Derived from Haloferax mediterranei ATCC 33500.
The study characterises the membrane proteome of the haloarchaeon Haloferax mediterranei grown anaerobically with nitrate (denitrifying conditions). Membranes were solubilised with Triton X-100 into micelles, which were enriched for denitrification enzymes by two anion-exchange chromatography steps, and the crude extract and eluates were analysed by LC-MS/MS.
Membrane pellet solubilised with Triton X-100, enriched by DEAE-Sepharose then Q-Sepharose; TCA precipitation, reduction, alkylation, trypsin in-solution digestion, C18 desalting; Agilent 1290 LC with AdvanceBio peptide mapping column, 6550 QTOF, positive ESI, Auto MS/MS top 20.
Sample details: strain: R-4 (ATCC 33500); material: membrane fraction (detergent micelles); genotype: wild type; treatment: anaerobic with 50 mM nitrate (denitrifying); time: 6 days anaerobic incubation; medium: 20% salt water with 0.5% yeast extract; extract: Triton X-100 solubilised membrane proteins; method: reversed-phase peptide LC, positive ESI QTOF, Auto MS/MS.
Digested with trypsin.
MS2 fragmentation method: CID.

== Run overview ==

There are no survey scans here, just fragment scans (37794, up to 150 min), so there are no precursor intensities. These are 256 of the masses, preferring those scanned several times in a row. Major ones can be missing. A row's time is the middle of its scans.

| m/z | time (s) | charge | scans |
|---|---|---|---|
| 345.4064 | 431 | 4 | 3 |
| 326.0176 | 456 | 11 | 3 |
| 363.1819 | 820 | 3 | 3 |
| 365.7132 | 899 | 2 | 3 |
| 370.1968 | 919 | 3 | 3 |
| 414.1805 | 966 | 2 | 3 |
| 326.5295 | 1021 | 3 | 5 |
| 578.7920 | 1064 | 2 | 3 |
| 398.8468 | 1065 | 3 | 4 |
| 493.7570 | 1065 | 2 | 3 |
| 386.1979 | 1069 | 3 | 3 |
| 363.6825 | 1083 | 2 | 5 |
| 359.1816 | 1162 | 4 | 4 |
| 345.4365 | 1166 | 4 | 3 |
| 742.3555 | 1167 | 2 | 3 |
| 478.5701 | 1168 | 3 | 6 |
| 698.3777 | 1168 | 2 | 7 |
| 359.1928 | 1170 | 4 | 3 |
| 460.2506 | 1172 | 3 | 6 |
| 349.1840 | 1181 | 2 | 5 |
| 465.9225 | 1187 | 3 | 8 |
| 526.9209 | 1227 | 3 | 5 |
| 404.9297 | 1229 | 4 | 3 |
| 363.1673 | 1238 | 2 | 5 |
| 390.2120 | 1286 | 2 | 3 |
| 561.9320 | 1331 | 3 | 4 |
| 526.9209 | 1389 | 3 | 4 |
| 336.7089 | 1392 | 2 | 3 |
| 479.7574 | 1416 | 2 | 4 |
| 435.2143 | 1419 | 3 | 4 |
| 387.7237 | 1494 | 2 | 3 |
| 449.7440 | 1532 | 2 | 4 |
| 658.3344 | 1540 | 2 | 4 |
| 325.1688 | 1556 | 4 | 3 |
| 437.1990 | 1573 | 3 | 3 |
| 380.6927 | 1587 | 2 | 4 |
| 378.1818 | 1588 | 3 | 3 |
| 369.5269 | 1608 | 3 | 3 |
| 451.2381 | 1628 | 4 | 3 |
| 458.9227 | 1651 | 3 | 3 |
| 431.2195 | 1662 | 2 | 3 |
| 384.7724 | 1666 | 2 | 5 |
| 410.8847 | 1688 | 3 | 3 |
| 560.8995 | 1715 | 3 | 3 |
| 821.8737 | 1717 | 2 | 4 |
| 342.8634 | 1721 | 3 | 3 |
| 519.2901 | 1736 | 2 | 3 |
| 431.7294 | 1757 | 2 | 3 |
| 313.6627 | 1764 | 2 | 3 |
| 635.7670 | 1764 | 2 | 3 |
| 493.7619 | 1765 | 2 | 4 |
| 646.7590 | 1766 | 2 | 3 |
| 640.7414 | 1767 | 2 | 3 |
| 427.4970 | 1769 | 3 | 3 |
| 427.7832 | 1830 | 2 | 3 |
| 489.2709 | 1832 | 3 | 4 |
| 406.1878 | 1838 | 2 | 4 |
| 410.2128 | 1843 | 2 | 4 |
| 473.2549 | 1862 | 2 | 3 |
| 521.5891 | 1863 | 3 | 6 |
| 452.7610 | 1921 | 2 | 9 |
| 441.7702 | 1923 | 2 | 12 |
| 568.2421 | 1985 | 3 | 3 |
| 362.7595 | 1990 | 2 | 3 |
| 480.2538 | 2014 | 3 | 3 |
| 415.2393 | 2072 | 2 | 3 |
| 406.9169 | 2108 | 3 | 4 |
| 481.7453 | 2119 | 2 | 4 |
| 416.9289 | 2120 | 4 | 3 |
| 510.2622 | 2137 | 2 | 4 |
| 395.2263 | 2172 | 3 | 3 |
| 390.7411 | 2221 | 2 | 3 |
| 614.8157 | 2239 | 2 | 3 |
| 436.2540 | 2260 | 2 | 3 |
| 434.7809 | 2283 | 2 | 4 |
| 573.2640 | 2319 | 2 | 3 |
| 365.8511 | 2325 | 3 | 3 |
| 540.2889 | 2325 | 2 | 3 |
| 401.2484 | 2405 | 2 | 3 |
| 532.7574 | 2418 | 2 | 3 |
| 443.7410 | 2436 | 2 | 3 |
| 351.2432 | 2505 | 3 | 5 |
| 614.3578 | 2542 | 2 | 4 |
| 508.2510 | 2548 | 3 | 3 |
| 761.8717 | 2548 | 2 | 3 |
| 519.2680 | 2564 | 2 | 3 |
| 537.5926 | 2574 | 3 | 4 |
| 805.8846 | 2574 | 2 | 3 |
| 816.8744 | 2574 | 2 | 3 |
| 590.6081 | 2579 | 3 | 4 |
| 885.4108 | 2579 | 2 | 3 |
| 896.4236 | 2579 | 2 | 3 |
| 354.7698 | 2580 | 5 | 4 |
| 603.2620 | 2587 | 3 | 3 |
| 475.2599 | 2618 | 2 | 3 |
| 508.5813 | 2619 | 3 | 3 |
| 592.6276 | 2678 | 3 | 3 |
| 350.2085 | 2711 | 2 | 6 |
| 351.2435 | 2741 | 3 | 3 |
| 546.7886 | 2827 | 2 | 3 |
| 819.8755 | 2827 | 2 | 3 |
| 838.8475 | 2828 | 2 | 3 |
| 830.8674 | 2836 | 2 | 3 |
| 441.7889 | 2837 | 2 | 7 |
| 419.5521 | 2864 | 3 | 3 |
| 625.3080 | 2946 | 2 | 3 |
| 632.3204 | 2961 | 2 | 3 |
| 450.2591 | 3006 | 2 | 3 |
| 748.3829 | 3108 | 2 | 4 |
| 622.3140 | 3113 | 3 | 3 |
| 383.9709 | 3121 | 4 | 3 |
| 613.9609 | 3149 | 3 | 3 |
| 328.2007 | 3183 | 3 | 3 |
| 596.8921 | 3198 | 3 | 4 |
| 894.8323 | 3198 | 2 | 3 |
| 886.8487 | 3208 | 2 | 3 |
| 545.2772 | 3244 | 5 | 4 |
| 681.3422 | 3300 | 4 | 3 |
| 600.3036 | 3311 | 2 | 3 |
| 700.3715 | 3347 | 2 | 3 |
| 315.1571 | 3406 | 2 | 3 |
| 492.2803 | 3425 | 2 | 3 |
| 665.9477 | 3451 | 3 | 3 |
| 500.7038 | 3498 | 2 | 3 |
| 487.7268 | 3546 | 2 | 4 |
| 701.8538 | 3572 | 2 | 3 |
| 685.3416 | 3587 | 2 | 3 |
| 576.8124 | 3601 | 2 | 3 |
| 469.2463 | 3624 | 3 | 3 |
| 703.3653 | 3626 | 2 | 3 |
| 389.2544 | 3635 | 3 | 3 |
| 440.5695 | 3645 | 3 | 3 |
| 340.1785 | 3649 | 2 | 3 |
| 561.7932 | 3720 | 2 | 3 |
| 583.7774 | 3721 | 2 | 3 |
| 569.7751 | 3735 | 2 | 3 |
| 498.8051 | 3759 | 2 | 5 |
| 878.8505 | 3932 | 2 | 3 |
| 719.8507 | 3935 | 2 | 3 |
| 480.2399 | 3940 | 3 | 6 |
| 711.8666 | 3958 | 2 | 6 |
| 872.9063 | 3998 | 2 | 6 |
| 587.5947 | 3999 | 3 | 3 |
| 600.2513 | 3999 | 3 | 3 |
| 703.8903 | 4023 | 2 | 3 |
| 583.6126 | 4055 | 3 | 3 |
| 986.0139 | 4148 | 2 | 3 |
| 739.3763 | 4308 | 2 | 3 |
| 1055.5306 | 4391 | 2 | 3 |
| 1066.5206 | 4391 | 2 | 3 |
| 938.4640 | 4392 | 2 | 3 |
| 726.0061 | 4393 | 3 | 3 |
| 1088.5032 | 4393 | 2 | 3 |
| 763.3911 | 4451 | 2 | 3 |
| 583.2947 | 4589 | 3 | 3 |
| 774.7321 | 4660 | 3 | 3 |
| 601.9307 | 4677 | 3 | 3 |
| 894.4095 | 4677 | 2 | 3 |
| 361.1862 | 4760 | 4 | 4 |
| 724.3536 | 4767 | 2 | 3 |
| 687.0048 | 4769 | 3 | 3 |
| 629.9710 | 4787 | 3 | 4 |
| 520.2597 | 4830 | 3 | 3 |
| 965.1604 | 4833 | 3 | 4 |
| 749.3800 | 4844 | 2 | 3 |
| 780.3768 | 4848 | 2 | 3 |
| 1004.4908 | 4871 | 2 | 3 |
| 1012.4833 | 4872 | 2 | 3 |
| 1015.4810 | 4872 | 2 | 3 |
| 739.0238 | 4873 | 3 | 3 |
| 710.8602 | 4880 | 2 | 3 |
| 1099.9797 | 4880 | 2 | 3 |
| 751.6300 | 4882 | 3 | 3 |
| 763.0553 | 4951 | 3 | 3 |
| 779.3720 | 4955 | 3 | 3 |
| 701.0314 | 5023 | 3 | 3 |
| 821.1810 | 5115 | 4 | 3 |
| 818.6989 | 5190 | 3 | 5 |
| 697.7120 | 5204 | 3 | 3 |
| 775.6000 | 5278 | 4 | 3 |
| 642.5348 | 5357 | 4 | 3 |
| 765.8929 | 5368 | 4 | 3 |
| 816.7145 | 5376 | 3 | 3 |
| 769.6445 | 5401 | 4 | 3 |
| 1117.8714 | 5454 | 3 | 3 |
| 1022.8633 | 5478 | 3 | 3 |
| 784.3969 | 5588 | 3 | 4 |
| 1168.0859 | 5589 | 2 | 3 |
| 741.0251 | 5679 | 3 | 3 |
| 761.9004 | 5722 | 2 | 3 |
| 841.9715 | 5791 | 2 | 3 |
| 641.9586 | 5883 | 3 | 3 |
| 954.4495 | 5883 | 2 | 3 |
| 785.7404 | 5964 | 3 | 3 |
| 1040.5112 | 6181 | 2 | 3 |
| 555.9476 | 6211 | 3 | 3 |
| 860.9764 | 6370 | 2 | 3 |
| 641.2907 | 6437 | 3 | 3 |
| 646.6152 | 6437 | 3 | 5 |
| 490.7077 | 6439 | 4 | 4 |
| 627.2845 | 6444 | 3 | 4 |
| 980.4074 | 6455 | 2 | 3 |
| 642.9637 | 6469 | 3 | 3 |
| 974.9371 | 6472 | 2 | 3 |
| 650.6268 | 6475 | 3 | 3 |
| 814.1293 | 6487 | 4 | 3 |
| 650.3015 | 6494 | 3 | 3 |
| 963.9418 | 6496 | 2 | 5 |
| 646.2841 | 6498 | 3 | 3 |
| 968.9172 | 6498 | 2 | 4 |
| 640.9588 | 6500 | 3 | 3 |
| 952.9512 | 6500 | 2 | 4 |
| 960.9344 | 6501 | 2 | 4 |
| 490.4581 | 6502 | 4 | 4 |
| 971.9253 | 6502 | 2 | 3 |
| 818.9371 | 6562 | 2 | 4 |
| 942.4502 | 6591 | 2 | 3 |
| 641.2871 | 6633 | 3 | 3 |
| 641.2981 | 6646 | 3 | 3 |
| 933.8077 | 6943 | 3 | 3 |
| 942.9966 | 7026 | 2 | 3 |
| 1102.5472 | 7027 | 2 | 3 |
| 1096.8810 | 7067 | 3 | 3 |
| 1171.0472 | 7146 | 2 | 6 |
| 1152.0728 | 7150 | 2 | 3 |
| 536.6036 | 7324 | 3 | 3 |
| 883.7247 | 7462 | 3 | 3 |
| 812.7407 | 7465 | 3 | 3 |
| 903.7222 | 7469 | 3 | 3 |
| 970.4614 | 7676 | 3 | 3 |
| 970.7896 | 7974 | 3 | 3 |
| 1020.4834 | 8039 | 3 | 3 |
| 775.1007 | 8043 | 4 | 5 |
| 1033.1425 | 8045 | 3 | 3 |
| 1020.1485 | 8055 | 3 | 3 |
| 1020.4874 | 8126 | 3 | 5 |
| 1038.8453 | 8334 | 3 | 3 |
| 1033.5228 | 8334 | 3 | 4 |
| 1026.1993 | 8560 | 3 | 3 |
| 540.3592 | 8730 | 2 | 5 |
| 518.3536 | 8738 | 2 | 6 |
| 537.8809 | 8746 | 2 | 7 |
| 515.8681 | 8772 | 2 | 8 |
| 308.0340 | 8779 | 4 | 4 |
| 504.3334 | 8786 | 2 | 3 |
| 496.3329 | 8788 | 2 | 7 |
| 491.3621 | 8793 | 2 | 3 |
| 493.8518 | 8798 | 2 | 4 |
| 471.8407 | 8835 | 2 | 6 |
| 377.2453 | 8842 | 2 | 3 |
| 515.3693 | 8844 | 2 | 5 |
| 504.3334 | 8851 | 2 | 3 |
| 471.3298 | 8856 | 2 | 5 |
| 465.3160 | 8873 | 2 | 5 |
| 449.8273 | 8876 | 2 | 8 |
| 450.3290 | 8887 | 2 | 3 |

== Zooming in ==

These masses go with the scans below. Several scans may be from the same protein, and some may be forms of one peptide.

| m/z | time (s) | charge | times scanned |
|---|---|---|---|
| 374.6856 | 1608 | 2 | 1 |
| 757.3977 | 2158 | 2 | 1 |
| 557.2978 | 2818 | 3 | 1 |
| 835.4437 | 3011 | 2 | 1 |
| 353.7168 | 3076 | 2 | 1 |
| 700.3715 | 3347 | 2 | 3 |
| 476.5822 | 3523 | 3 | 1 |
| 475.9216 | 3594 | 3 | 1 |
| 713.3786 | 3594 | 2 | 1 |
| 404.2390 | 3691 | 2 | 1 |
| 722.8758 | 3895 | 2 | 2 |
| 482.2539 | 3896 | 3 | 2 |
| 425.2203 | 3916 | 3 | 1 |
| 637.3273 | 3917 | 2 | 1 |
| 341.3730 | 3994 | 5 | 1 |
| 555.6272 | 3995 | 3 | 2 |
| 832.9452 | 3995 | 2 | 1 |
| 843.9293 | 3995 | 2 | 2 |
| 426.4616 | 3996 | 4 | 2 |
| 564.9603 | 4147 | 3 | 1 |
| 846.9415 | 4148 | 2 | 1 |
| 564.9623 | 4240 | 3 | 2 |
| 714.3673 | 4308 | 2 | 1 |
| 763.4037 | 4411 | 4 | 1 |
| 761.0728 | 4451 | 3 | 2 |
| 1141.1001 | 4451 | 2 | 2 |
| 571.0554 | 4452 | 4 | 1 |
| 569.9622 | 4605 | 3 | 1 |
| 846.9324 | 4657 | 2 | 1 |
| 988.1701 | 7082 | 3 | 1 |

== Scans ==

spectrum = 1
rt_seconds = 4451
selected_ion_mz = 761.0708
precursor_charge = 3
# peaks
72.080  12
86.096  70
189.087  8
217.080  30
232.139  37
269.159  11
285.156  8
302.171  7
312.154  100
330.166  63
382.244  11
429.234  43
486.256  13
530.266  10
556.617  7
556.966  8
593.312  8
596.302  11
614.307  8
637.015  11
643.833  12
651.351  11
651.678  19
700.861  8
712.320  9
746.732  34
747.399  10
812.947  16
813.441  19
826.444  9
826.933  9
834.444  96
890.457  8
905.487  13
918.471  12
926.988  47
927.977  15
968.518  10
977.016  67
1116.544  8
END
ID: DTIVGQPK(+43.01)LGLGPLHTTYDGR 85%; something unlisted 15%
Annotated peaks:
immonium V: 72.080
immonium L/I: 86.096
a2: 189.087
b2: 217.080
y2: 232.139
internal PK(+43.01): 269.159
internal VGQ: 285.156
a3: 302.171
b3-H2O: 312.154
b3: 330.166
internal PK(+43.01)L: 382.244
b4: 429.234
b5: 486.256
y9^2+: 530.266
b6-H2O: 596.302
b6: 614.307
y12^2+: 643.833
y18^3+: 651.351
y6: 712.320
y15^2+: 834.444
y17-NH3^2+: 918.471
y17^2+: 926.988
y10: 1116.544

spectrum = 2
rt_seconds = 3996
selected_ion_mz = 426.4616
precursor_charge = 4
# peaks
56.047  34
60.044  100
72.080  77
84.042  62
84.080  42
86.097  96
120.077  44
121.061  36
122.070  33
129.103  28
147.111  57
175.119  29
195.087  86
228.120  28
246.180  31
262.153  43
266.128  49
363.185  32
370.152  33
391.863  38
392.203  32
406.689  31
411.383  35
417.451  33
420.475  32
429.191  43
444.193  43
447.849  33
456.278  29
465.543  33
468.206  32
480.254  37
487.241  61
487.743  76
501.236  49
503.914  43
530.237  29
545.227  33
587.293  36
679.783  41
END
ID: GHAYTSLFIDSQVVK, carrying a potassium ion in place of a proton (+37.956 Da) at an undetermined site 90%
Annotated peaks:
immonium S: 60.044
immonium V: 72.080
immonium K-NH3: 84.080
immonium L/I: 86.097
y1-H2O: 129.103
y1: 147.111
b2: 195.087
y2: 246.180
b3: 266.128
b4: 429.191
y4-NH3: 456.278
y8^2+: 487.241
b5: 530.237
y10^2+: 587.293
b12^2+: 679.783

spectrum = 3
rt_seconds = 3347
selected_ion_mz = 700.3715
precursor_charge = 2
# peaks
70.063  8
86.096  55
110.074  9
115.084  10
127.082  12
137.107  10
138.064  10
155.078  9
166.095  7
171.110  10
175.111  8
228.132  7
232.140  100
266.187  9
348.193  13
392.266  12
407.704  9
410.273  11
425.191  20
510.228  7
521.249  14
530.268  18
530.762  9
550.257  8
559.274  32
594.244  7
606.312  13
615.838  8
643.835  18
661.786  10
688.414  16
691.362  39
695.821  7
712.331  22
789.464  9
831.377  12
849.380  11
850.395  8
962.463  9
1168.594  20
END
Against scan 1, the neutral mass is about 881.46 Da lighter. The peaks in common include that scan's y2, y6, y9^2+ and y12^2+.
ID: LGLGPLHTTYDGR 99%
Annotated peaks:
immonium P: 70.063
immonium L/I: 86.096
immonium H: 110.074
b2: 171.110
internal GLG: 228.132
y2: 232.140
b3-H2O: 266.187
y7^2+: 425.191
y4: 510.228
y9^2+: 530.268
y10-NH3^2+: 550.257
y5-NH3: 594.244
y11-H2O^2+: 606.312
y12^2+: 643.835
b7: 688.414
parent-H2O^2+: 691.362
y6: 712.331
b8: 789.464
y7-H2O: 831.377
y7: 849.380
y8: 962.463
b11: 1168.594

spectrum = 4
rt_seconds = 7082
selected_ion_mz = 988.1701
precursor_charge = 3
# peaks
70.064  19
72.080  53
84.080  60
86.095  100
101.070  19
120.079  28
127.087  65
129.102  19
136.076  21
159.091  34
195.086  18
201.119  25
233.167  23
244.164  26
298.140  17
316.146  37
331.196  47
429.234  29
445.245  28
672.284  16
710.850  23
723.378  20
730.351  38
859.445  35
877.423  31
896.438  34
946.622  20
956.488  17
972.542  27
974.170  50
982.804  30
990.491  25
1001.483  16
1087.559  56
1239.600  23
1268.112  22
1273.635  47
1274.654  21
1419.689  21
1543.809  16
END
ID: GHAYTSLFIDSQVVK(+43.01)WDIETAINSPK 40%; something unlisted 60%
Annotated peaks:
immonium P: 70.064
immonium V: 72.080
immonium K-NH3: 84.080
immonium L/I: 86.095
immonium Q: 101.070
immonium F: 120.079
y1-H2O: 129.102
immonium Y: 136.076
immonium W: 159.091
b2: 195.086
y2: 244.164
y3: 331.196
y4: 445.245
b7: 730.351
y8: 859.445
b8: 877.423
y9: 972.542
b9: 990.491
y10: 1087.559
y11: 1273.635
b13: 1419.689
y13: 1543.809

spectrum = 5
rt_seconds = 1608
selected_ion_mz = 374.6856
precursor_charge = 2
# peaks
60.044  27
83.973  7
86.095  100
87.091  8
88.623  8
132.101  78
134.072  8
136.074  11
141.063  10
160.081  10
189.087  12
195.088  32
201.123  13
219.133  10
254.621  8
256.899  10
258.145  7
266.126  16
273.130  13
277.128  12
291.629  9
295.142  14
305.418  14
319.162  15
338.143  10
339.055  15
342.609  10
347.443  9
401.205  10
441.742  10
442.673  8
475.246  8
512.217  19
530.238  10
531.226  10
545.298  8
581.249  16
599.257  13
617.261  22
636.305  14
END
Against scan 2, the neutral mass is about 954.46 Da lighter. Recurring here: that scan's b2, b3 and b5.
ID: GHAYTSL 85%; something unlisted 15%
Annotated peaks:
immonium S: 60.044
immonium L/I: 86.095
y1: 132.101
immonium Y: 136.074
internal TS: 189.087
b2: 195.088
y2-H2O: 201.123
y2: 219.133
b3: 266.126
b5-H2O: 512.217
b5: 530.238
b6-H2O: 599.257
b6: 617.261

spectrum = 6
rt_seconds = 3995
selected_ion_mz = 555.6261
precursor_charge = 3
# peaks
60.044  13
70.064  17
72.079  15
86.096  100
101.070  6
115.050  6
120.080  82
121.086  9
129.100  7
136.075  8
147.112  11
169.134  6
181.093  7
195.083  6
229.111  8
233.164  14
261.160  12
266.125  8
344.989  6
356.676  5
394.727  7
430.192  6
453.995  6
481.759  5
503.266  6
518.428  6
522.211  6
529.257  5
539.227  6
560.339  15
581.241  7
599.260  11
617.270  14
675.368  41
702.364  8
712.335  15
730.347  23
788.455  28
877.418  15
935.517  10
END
ID: GHAYTSLFIDSQVVK 99%
Annotated peaks:
immonium S: 60.044
immonium V: 72.079
immonium L/I: 86.096
immonium Q: 101.070
immonium F: 120.080
y1-H2O: 129.100
immonium Y: 136.075
y1: 147.112
internal LF-CO: 233.164
internal LF: 261.160
b3: 266.125
b7-H2O^2+: 356.676
y7^2+: 394.727
internal DSQV: 430.192
y5: 560.339
b6-H2O: 599.260
b6: 617.270
y6: 675.368
b7-H2O: 712.335
b7: 730.347
y7: 788.455
b8: 877.418
y8: 935.517

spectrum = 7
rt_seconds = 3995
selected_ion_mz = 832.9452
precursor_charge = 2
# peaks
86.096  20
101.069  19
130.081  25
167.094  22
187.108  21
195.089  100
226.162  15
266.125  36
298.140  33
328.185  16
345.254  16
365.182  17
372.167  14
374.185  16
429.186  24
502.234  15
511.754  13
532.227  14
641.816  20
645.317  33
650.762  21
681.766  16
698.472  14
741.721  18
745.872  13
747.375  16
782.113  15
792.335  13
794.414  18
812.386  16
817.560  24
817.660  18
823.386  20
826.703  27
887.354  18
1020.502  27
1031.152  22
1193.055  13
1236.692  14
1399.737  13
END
Compared with scan 2, the neutral mass is about 37.94 Da lighter. The peaks in common include scan 2's b2, b3 and b4.
ID: GHAYTSLFIDSQVVK 90%
Annotated peaks:
immonium L/I: 86.096
a2: 167.094
b2: 195.089
b3: 266.125
y3: 345.254
internal HAY: 372.167
b4: 429.186
y11: 1236.692
y12: 1399.737

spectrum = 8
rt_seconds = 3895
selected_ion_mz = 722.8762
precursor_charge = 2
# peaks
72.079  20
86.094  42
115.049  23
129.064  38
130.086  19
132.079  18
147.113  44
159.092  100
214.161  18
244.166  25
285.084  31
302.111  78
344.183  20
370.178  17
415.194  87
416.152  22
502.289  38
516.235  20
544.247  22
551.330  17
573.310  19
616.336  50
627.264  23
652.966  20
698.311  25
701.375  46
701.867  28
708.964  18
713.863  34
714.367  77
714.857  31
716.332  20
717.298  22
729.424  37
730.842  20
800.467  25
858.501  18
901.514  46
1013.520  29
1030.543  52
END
ID: WDIETAINSPK(+43.01)K 85%; something unlisted 15%
Annotated peaks:
immonium L/I: 86.094
y1-NH3: 130.086
y1: 147.113
immonium W: 159.092
b2: 302.111
internal IET: 344.183
b3: 415.194
y4: 502.289
b4: 544.247
y5: 616.336
b6-H2O: 698.311
parent-H2O^2+: 713.863
parent-NH3^2+: 714.367
b6: 716.332
y6: 729.424
y7: 800.467
y8: 901.514
y9-NH3: 1013.520
y9: 1030.543

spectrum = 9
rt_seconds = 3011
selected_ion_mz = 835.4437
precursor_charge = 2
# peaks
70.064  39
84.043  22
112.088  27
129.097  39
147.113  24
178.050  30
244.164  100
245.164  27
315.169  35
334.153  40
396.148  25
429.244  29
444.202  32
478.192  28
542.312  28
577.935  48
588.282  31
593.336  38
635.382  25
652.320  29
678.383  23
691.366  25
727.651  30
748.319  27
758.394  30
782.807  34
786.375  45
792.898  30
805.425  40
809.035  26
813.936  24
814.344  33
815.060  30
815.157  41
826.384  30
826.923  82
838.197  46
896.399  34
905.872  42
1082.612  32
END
ID: (+43.01)-LGTASDPKDTIVGQPK 40%; something unlisted 60%
Annotated peaks:
immonium P: 70.064
immonium Q-NH3: 84.043
y1: 147.113
y2: 244.164
b3: 315.169
y4: 429.244
parent-NH3^2+: 826.923
y10: 1082.612

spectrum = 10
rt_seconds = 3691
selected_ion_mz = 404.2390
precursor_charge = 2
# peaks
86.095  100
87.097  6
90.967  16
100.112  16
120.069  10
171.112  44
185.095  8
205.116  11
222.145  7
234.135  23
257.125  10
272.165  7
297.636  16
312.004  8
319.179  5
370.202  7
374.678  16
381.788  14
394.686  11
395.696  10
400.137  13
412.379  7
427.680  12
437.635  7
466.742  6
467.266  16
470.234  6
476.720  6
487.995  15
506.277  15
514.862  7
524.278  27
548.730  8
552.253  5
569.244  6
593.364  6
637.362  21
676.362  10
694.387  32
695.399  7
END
Compared with scan 3, the neutral mass is about 592.26 Da lighter. Recurring here: scan 3's b2. Moved by the same mass, divided by the ion's charge: scan 3's y8 to 370.202 (y3 here), y9^2+ to 234.135 (y4^2+ here).
ID: LGLGPLHT 99%
Annotated peaks:
immonium L/I: 86.095
immonium L/I 13C: 87.097
b2: 171.112
y4^2+: 234.135
y2: 257.125
y3: 370.202
y4: 467.266
y5-H2O: 506.277
y5: 524.278
y6: 637.362
y7: 694.387

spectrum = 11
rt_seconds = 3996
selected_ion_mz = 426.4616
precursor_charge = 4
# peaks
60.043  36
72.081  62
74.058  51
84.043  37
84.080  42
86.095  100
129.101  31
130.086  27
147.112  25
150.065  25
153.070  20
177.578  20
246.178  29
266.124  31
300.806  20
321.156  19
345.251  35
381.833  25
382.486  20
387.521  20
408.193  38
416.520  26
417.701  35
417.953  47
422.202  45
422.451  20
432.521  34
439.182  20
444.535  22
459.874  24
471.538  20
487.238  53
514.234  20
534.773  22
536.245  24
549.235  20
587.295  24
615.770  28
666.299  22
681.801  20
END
The same precursor as scan 2 and at about the same time. Recurring here: that scan's b3, y1, y2, y8^2+ and y10^2+.
ID: GHAYTSLFIDSQVVK and a potassium ion in place of a proton (+37.956 Da), position not fixed by the fragments 90%
Annotated peaks:
immonium S: 60.043
immonium V: 72.081
immonium Q-NH3: 84.043
immonium K-NH3: 84.080
immonium L/I: 86.095
y1-H2O: 129.101
y1-NH3: 130.086
y1: 147.112
y2: 246.178
b3: 266.124
y3: 345.251
parent-NH3^4+: 422.202
parent-NH3^4+ 13C: 422.451
y8^2+: 487.238
y9-H2O^2+: 534.773
y10^2+: 587.295
b11^2+: 615.770

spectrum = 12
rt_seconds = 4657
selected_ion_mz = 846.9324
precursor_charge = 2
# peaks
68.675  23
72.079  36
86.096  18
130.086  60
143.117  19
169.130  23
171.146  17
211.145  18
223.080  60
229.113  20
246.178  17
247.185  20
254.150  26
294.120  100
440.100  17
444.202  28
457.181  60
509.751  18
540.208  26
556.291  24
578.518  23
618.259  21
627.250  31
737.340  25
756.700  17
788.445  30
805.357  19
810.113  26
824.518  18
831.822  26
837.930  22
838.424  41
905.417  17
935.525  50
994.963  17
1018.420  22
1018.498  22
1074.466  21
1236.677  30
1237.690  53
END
Relative to scan 6, the neutral mass is about 27.99 Da heavier. The peaks in common include that scan's y7 and y8. Moved by the same mass: that scan's b3 to 294.120, b8 to 905.417.
ID: (+27.99)-GHAYTSLFIDSQVVK 90%
Annotated peaks:
immonium V: 72.079
immonium L/I: 86.096
y1-NH3: 130.086
b2: 223.080
y2: 246.178
b3: 294.120
b8-H2O^2+: 444.202
b4: 457.181
b9^2+: 509.751
b6-H2O: 627.250
y7: 788.445
parent-H2O^2+: 837.930
parent-NH3^2+: 838.424
b8: 905.417
y8: 935.525
b9: 1018.498
y11: 1236.677

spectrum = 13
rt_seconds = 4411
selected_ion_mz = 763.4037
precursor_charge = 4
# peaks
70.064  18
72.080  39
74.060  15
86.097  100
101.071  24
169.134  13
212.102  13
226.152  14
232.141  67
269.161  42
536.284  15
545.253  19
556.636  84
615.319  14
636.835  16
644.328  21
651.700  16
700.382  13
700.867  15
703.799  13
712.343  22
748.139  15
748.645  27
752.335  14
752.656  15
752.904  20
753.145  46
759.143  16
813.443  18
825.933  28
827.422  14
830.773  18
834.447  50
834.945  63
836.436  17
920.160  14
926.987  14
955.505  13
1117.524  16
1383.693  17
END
ID: LGTASDPKDTIVGQPK(+43.01)LGLGPLHTTYDGR 35%; something unlisted 65%
Annotated peaks:
immonium P: 70.064
immonium V: 72.080
immonium T: 74.060
immonium L/I: 86.097
immonium Q: 101.071
y2: 232.141
internal PK(+43.01): 269.161
b6: 545.253
y15^3+: 556.636
y11^2+: 615.319
y13^2+: 700.382
parent-NH3^4+: 759.143
y15-NH3^2+: 825.933
y15^2+: 834.447
y15^2+ 13C: 834.945
y17^2+: 926.987
b14: 1383.693

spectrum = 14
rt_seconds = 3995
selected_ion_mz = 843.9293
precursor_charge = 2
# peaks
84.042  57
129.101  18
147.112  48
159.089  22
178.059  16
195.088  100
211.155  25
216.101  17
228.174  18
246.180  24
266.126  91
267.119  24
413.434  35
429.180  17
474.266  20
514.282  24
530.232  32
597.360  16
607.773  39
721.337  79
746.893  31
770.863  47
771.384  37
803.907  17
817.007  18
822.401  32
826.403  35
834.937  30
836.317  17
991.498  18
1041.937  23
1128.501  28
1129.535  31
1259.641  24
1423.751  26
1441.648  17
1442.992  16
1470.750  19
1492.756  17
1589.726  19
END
Relative to scan 7, the neutral mass is about 21.97 Da heavier. Recurring here: scan 7's b2, b3 and b4.
ID: GHAYTSLFIDSQVVK with a sodium ion in place of a proton (+21.982 Da) (unlocalised) 90%
Annotated peaks:
y1-H2O: 129.101
y1: 147.112
b2: 195.088
y2: 246.180
b3: 266.126
b4: 429.180
b5: 530.232
b11^2+: 607.773
b13^2+: 721.337
y13^2+: 746.893
b14^2+: 770.863
parent-H2O^2+: 834.937
b13: 1441.648
y13: 1492.756

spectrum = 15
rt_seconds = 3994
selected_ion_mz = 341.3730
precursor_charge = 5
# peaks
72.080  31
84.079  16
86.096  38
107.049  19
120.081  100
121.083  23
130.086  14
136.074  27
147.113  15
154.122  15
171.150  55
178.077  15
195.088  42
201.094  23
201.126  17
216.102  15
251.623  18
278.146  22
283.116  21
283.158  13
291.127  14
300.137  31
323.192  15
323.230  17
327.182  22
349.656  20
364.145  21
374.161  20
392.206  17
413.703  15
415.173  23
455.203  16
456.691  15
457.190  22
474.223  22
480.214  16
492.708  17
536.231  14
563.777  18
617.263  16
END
ID: none found

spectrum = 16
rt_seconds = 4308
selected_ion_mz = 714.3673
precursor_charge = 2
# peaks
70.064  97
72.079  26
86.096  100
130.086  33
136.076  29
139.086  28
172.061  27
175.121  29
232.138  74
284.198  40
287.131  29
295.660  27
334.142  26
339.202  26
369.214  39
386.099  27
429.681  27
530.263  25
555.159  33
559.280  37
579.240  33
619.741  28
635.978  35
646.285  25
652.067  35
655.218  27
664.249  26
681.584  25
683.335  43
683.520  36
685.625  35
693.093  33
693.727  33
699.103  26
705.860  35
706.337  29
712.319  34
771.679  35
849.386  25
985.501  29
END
ID: (+27.99)-LGLGPLHTTYDGR 30%; something unlisted 70%
Annotated peaks:
immonium P: 70.064
immonium L/I: 86.096
immonium Y: 136.076
y1: 175.121
y2: 232.138
a3: 284.198
b4: 369.214
y9^2+: 530.263
parent-NH3^2+: 705.860
y6: 712.319
y7: 849.386

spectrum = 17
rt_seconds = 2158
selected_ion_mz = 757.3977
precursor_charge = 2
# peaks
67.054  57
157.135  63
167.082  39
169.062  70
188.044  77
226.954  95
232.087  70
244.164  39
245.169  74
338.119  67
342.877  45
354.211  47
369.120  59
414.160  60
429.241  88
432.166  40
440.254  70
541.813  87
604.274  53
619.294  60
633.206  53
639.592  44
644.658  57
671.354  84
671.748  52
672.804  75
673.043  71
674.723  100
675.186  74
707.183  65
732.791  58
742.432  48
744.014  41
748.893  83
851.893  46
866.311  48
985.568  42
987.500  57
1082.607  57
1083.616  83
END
ID: GTASDPKDTIVGQPK 55%; something unlisted 45%
Annotated peaks:
y2: 244.164
y3-H2O: 354.211
b5-H2O: 414.160
y4: 429.241
b5: 432.166
y10^2+: 541.813
y7: 742.432
parent-NH3^2+: 748.893
y9: 985.568
y10: 1082.607

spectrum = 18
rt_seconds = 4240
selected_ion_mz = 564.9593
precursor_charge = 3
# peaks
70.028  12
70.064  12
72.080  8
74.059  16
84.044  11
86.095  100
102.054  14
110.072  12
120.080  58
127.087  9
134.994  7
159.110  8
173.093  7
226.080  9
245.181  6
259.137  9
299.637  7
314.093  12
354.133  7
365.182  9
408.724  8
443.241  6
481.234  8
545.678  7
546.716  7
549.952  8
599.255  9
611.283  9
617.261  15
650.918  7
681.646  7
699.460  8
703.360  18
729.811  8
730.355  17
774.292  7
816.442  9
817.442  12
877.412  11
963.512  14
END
ID: GHAYTSLFIDS(+27.99)QVVK 35%; something unlisted 65%
Annotated peaks:
immonium V: 72.080
y1^2+: 74.059
immonium Q-NH3: 84.044
immonium L/I: 86.095
immonium H: 110.072
immonium F: 120.080
y7^2+: 408.724
b6-H2O: 599.255
b6: 617.261
y6: 703.360
b7: 730.355
y7: 816.442
b8: 877.412
y8: 963.512

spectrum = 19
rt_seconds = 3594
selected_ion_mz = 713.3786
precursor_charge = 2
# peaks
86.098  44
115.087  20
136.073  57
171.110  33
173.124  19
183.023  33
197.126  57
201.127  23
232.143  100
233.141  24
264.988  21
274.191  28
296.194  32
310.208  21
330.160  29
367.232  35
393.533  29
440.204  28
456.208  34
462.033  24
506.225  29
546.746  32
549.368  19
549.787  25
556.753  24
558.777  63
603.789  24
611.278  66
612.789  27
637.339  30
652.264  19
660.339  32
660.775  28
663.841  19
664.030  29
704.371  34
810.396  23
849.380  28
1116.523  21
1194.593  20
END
Against scan 3, this peptide measures about 26.01 Da heavier. Recurring here: scan 3's y2 and y7. Moved by the same mass: scan 3's b2 to 197.126, b11 to 1194.593.
ID: (+26.02)-LGLGPLHTTYDGR 85%; something unlisted 15%
Annotated peaks:
immonium L/I: 86.098
immonium Y: 136.073
b2: 197.126
y2: 232.143
b3: 310.208
b4: 367.232
y10^2+: 558.777
y5: 611.278
parent-H2O^2+: 704.371
y7: 849.380
y10: 1116.523
b11: 1194.593

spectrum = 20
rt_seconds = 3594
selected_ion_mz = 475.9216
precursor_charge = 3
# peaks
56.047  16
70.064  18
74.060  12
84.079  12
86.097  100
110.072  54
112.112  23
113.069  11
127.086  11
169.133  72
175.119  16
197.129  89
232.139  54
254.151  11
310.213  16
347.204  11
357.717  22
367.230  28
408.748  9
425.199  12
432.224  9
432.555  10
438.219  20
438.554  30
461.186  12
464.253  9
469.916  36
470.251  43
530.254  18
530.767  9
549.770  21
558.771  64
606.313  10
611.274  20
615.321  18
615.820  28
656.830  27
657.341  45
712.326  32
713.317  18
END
Same neutral mass as scan 19, in a different charge state and at about the same time. Recurring here: that scan's b2, b3, b4, y2, y5 and y10^2+.
ID: (+26.02)-LGLGPLHTTYDGR 80%; something unlisted 20%
Annotated peaks:
immonium P: 70.064
immonium T: 74.060
immonium L/I: 86.097
immonium H: 110.072
a1: 112.112
a2: 169.133
y1: 175.119
b2: 197.129
y2: 232.139
b3: 310.213
b7^2+: 357.717
b4: 367.230
y7^2+: 425.199
parent-H2O^3+: 469.916
parent-NH3^3+: 470.251
y9^2+: 530.254
y10-H2O^2+: 549.770
y10^2+: 558.771
y11-H2O^2+: 606.313
y5: 611.274
y11^2+: 615.321
y6: 712.326

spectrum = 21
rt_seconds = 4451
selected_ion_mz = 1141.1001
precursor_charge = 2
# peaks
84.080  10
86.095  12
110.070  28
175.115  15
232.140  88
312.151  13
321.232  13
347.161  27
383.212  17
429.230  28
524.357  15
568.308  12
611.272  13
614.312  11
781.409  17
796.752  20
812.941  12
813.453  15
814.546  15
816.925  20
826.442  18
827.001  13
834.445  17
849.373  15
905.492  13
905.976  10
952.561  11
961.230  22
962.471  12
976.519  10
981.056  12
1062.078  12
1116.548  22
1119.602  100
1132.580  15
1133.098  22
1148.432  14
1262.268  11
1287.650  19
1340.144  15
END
ID: DTIVGQPK(+43.01)LGLGPLHTTYDGR 40%; something unlisted 60%
Annotated peaks:
immonium L/I: 86.095
immonium H: 110.070
y2: 232.140
b3-H2O: 312.151
y3: 347.161
b4: 429.230
y5: 611.272
b6: 614.312
y15^2+: 834.445
y7: 849.373
y8: 962.471
y18^2+: 976.519
y10: 1116.548
parent-NH3^2+: 1132.580

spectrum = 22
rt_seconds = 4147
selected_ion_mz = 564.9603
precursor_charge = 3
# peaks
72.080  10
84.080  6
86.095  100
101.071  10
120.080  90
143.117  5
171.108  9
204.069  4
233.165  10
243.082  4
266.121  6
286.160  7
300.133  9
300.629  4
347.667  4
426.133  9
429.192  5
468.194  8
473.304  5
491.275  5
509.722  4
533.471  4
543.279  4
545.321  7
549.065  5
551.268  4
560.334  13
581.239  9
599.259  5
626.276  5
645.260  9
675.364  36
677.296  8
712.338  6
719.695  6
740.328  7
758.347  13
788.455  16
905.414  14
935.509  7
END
The same neutral mass as scan 12, in a different charge state, but 8 min earlier. A modification may sit on another residue here, which would move the fragments between the two sites. Shared peaks include scan 12's b8, y7 and y8.
ID: GHAYTS(+27.99)LFIDSQVVK 60%; GHAYT(+27.99)SLFIDSQVVK 20%; something unlisted 20%
Annotated peaks (first sequence):
immonium V: 72.080
immonium K-NH3: 84.080
immonium L/I: 86.095
immonium Q: 101.071
immonium F: 120.080
b3: 266.121
b4: 429.192
y4: 473.304
y5: 560.334
b6: 645.260
y6: 675.364
b7-H2O: 740.328
b7: 758.347
y7: 788.455
b8: 905.414
y8: 935.509

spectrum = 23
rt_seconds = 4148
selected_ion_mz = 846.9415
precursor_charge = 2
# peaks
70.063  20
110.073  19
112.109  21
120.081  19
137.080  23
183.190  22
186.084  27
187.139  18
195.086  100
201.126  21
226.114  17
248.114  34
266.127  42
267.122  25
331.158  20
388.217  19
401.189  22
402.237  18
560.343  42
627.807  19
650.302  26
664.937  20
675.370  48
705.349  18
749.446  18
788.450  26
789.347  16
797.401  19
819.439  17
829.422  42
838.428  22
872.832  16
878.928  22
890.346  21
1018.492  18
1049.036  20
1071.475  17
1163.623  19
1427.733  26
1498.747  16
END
ID: GHAYTS(+27.99)LFIDSQVVK 35%; something unlisted 65%
Annotated peaks:
immonium H: 110.073
immonium F: 120.081
b2: 195.086
b3-H2O: 248.114
b3: 266.127
y5: 560.343
y6: 675.370
y7: 788.450
parent-NH3^2+: 838.428
b9: 1018.492
y10: 1163.623
y12: 1427.733

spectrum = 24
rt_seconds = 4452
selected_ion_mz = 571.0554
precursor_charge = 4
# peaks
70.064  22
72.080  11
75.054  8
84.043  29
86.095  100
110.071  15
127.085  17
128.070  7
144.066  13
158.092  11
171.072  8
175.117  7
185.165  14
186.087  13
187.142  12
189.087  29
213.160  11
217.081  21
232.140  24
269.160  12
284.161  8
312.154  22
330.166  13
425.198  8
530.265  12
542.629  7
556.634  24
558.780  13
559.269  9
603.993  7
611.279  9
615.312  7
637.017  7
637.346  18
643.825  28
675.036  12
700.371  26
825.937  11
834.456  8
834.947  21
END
The same neutral mass as scan 1, in a different charge state and at about the same time. Shared peaks include scan 1's b2, b3, y2, y9^2+, y12^2+ and y15^2+.
ID: DTIVGQPK(+43.01)LGLGPLHTTYDGR 90%
Annotated peaks:
immonium P: 70.064
immonium V: 72.080
immonium L/I: 86.095
immonium H: 110.071
y1-NH3: 158.092
y1: 175.117
internal IV-CO: 185.165
internal GQ: 186.087
a2: 189.087
internal IV: 213.160
b2: 217.081
y2: 232.140
internal PK(+43.01): 269.160
b3-H2O: 312.154
b3: 330.166
y7^2+: 425.198
y9^2+: 530.265
y15^3+: 556.634
y10^2+: 558.780
y5: 611.279
y11^2+: 615.312
y12^2+: 643.825
y13^2+: 700.371
y15-NH3^2+: 825.937
y15^2+: 834.456

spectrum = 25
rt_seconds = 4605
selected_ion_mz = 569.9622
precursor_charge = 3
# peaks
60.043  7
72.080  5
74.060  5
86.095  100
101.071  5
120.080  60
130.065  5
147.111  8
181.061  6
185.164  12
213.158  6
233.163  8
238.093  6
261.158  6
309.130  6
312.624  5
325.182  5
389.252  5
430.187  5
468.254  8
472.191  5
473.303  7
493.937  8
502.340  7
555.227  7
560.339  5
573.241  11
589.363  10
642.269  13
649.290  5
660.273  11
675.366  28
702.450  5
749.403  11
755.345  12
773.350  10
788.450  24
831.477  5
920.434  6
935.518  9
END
Compared with scan 6, this peptide measures about 43.01 Da heavier. Shared peaks include scan 6's y1, y5, y6, y7 and y8. Moved by the same mass: scan 6's b3 to 309.130, b6 to 660.273, b7 to 773.350, b8 to 920.434.
ID: (+43.01)-GHAYTSLFIDSQVVK 85%; something unlisted 15%
Annotated peaks:
immonium V: 72.080
y1^2+: 74.060
immonium L/I: 86.095
immonium Q: 101.071
immonium F: 120.080
y1: 147.111
internal LF-CO: 233.163
b2: 238.093
internal LF: 261.158
b3: 309.130
b4: 472.191
y4: 473.303
b5-H2O: 555.227
y5: 560.339
b5: 573.241
b6-H2O: 642.269
b6: 660.273
y6: 675.366
b7-H2O: 755.345
b7: 773.350
y7: 788.450
b8: 920.434
y8: 935.518

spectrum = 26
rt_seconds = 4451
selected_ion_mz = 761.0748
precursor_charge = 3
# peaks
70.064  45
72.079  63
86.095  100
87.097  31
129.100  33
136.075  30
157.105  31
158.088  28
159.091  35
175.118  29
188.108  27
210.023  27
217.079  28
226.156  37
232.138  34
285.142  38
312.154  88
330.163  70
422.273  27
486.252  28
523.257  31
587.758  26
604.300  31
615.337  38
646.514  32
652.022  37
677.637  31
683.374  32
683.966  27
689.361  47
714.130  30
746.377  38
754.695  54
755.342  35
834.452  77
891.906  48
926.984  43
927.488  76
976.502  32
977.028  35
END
ID: DTIVGQPK(+43.01)LGLGPLHTTYDGR 35%; something unlisted 65%
Annotated peaks:
immonium P: 70.064
immonium V: 72.079
immonium L/I: 86.095
immonium Y: 136.075
y1: 175.118
b2: 217.079
y2: 232.138
b3-H2O: 312.154
b3: 330.163
b5: 486.252
y15^2+: 834.452
y17^2+: 926.984
y17^2+ 13C: 927.488
y18^2+: 976.502

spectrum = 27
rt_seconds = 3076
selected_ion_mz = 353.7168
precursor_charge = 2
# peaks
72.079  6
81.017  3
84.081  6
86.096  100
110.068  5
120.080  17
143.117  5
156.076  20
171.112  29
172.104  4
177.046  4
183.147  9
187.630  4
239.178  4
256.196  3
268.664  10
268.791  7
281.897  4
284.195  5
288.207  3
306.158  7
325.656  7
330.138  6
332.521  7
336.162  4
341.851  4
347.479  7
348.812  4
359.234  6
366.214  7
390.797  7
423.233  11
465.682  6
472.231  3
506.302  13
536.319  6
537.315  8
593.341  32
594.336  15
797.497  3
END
Compared with scan 10, the neutral mass is about 101.04 Da lighter. Recurring here: that scan's b2. Shifted by that mass: that scan's y2 to 156.076 (y1 here), y4 to 366.214 (y3 here), y5 to 423.233 (y4 here), y6 to 536.319 (y5 here), y7 to 593.341 (y6 here).
ID: LGLGPLH 95%
Annotated peaks:
immonium L/I: 86.096
a2: 143.117
y1: 156.076
b2: 171.112
y5^2+: 268.664
b3: 284.195
y3: 366.214
y4: 423.233
y5: 536.319
y6: 593.341

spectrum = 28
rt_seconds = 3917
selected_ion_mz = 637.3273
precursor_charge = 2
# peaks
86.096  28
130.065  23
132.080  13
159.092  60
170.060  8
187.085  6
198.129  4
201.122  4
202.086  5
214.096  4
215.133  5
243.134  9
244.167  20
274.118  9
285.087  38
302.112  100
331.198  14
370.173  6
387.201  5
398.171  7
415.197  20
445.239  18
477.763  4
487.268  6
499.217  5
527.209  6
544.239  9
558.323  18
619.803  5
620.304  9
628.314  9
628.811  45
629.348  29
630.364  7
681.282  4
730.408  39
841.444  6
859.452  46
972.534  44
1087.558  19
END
Compared with scan 8, this peptide measures about 171.10 Da lighter. The peaks in common include that scan's b2, b3 and b4. Moved by the same mass: that scan's y4 to 331.198 (y3 here), y5 to 445.239 (y4 here), y6 to 558.323 (y5 here), y8 to 730.408 (y7 here), y9 to 859.452 (y8 here).
ID: WDIETAINSPK 99%
Annotated peaks:
immonium L/I: 86.096
immonium W: 159.092
internal IE: 243.134
y2: 244.167
a2: 274.118
b2: 302.112
y3: 331.198
a3: 387.201
b3: 415.197
y4: 445.239
y9-H2O^2+: 477.763
b4: 544.239
y5: 558.323
parent-H2O^2+: 628.314
parent-NH3^2+: 628.811
y7: 730.408
y8-H2O: 841.444
y8: 859.452
y9: 972.534
y10: 1087.558

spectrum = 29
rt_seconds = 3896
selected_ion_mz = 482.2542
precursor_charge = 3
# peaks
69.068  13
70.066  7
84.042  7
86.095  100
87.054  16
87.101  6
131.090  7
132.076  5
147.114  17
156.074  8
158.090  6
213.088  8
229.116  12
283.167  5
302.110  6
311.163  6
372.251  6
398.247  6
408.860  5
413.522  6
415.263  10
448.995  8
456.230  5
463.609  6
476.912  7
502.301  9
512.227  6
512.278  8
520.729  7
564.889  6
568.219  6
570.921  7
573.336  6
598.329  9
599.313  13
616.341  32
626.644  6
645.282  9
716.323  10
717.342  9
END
Same neutral mass as scan 8, at another charge and at about the same time. The peaks in common include scan 8's b2, b6, y1, y4 and y5.
ID: WDIETAINSPK(+43.01)K 85%; something unlisted 15%
Annotated peaks:
immonium P: 70.066
immonium L/I: 86.095
immonium N: 87.054
y1: 147.114
internal DI: 229.116
b2: 302.110
y3-NH3: 398.247
y3: 415.263
y4: 502.301
y5-H2O: 598.329
y5-NH3: 599.313
y5: 616.341
b5: 645.282
b6: 716.323

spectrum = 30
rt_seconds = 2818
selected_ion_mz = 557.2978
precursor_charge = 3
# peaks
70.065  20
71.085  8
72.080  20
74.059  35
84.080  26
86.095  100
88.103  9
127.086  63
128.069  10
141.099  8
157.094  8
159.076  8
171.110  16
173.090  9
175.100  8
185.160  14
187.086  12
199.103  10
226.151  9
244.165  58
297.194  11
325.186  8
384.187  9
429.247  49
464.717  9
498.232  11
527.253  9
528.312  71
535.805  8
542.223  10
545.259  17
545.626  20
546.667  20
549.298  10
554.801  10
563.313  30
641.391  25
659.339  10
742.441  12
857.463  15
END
ID: LGTASDPK(+43.01)DTIVGQPK 90%
Annotated peaks:
immonium P: 70.065
immonium V: 72.080
y1^2+: 74.059
immonium K-NH3: 84.080
immonium L/I: 86.095
internal GT: 159.076
b2: 171.110
internal TA: 173.090
y2: 244.165
b4-H2O: 325.186
internal DPK(+43.01): 384.187
y4: 429.247
b9^2+: 464.717
b6-H2O: 527.253
y5: 528.312
b6: 545.259
y10-NH3^2+: 554.801
y10^2+: 563.313
y6: 641.391
y7: 742.441
y8: 857.463

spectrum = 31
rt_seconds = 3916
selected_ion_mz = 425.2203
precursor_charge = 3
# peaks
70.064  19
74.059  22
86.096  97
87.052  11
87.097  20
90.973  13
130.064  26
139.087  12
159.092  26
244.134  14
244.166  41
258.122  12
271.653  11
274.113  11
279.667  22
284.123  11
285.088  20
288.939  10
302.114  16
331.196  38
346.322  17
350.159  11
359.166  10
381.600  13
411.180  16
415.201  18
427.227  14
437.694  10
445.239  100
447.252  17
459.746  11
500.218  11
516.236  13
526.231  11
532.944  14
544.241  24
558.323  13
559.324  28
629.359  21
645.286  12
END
Same neutral mass as scan 28, at another charge and at about the same time. Shared peaks include that scan's b2, b3, b4, y2, y3, y4 and y5.
ID: WDIETAINSPK 99%
Annotated peaks:
immonium P: 70.064
y1^2+: 74.059
immonium L/I: 86.096
immonium W: 159.092
y2: 244.166
y5^2+: 279.667
b2: 302.114
y3: 331.196
b3: 415.201
y4-H2O: 427.227
y4: 445.239
b4-H2O: 526.231
b4: 544.241
y5: 558.323
y6: 629.359
b5: 645.286

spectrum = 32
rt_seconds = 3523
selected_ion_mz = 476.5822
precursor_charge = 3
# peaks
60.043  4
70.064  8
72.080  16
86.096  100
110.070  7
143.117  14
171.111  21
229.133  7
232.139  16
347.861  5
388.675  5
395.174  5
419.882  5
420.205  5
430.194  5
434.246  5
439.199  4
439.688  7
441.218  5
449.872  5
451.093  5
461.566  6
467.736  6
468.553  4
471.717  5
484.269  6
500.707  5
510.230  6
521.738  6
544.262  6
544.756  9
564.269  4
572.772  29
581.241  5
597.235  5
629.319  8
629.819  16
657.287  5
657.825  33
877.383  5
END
ID: LGLGPLHT(+27.99)TYDGR 45%; LGLGPLHTT(+27.99)YDGR 45%
Annotated peaks (first sequence):
immonium P: 70.064
immonium L/I: 86.096
immonium H: 110.070
a2: 143.117
b2: 171.111
y2: 232.139
y7-H2O^2+: 430.194
y7^2+: 439.199
y4: 510.230
y9^2+: 544.262
y10-NH3^2+: 564.269
y10^2+: 572.772
y11^2+: 629.319
y12^2+: 657.825
y7: 877.383

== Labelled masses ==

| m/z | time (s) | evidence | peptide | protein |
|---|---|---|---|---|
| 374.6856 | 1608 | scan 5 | GHAYTSL | nosZ |
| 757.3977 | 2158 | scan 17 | GTASDPKDTIVGQPK (uncertain) | nosZ, if the peptide is right |
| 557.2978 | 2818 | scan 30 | LGTASDPK(+43.01)DTIVGQPK | nosZ |
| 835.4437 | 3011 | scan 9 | (+43.01)-LGTASDPKDTIVGQPK (only a guess) | nosZ, if the peptide is right |
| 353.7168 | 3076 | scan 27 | LGLGPLH | nosZ |
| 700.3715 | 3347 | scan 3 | LGLGPLHTTYDGR | nosZ |
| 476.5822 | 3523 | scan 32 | LGLGPLHT(+27.99)TYDGR (site uncertain) | nosZ |
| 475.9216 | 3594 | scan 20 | (+26.02)-LGLGPLHTTYDGR (uncertain) | nosZ, if the peptide is right |
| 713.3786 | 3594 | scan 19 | (+26.02)-LGLGPLHTTYDGR | nosZ |
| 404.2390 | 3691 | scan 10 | LGLGPLHT | nosZ |
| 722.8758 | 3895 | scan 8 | WDIETAINSPK(+43.01)K | nosZ |
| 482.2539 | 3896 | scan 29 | WDIETAINSPK(+43.01)K | nosZ |
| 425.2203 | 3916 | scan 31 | WDIETAINSPK | nosZ |
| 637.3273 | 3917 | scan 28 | WDIETAINSPK | nosZ |
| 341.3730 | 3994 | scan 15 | unknown | - |
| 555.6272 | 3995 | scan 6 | GHAYTSLFIDSQVVK | nosZ |
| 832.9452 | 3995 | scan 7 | GHAYTSLFIDSQVVK | nosZ |
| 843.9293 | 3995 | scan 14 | GHAYTSLFIDSQVVK plus a sodium ion in place of a proton (+21.982 Da), site not determined | nosZ |
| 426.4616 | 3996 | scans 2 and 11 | GHAYTSLFIDSQVVK, carrying a potassium ion in place of a proton (+37.956 Da) at an undetermined site | nosZ |
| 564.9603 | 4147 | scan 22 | GHAYTS(+27.99)LFIDSQVVK (site uncertain) | nosZ |
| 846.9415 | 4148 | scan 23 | GHAYTS(+27.99)LFIDSQVVK (only a guess) | nosZ, if the peptide is right |
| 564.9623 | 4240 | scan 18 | GHAYTSLFIDS(+27.99)QVVK (only a guess) | nosZ, if the peptide is right |
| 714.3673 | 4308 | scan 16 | (+27.99)-LGLGPLHTTYDGR (only a guess) | nosZ, if the peptide is right |
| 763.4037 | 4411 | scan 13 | LGTASDPKDTIVGQPK(+43.01)LGLGPLHTTYDGR (only a guess) | nosZ, if the peptide is right |
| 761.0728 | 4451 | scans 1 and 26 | DTIVGQPK(+43.01)LGLGPLHTTYDGR | nosZ |
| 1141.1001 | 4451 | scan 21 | DTIVGQPK(+43.01)LGLGPLHTTYDGR (only a guess) | nosZ, if the peptide is right |
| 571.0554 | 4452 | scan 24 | DTIVGQPK(+43.01)LGLGPLHTTYDGR | nosZ |
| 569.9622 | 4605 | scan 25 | (+43.01)-GHAYTSLFIDSQVVK | nosZ |
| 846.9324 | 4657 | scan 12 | (+27.99)-GHAYTSLFIDSQVVK | nosZ |
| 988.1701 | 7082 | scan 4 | GHAYTSLFIDSQVVK(+43.01)WDIETAINSPK (only a guess) | nosZ, if the peptide is right |

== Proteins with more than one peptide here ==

- Scans 1, 2, 3, 5, 6, 7, 8, 10, 11, 12, 14, 19, 22, 24, 25, 27, 28, 29, 30, 31 and 32: 9 peptides of Nitrous-oxide reductase (nosZ, I3R9L6). These scans cover residues 393-448 of its 670 residues. Scans 4, 9, 13, 16, 17, 18, 20, 21, 23 and 26 may belong here too.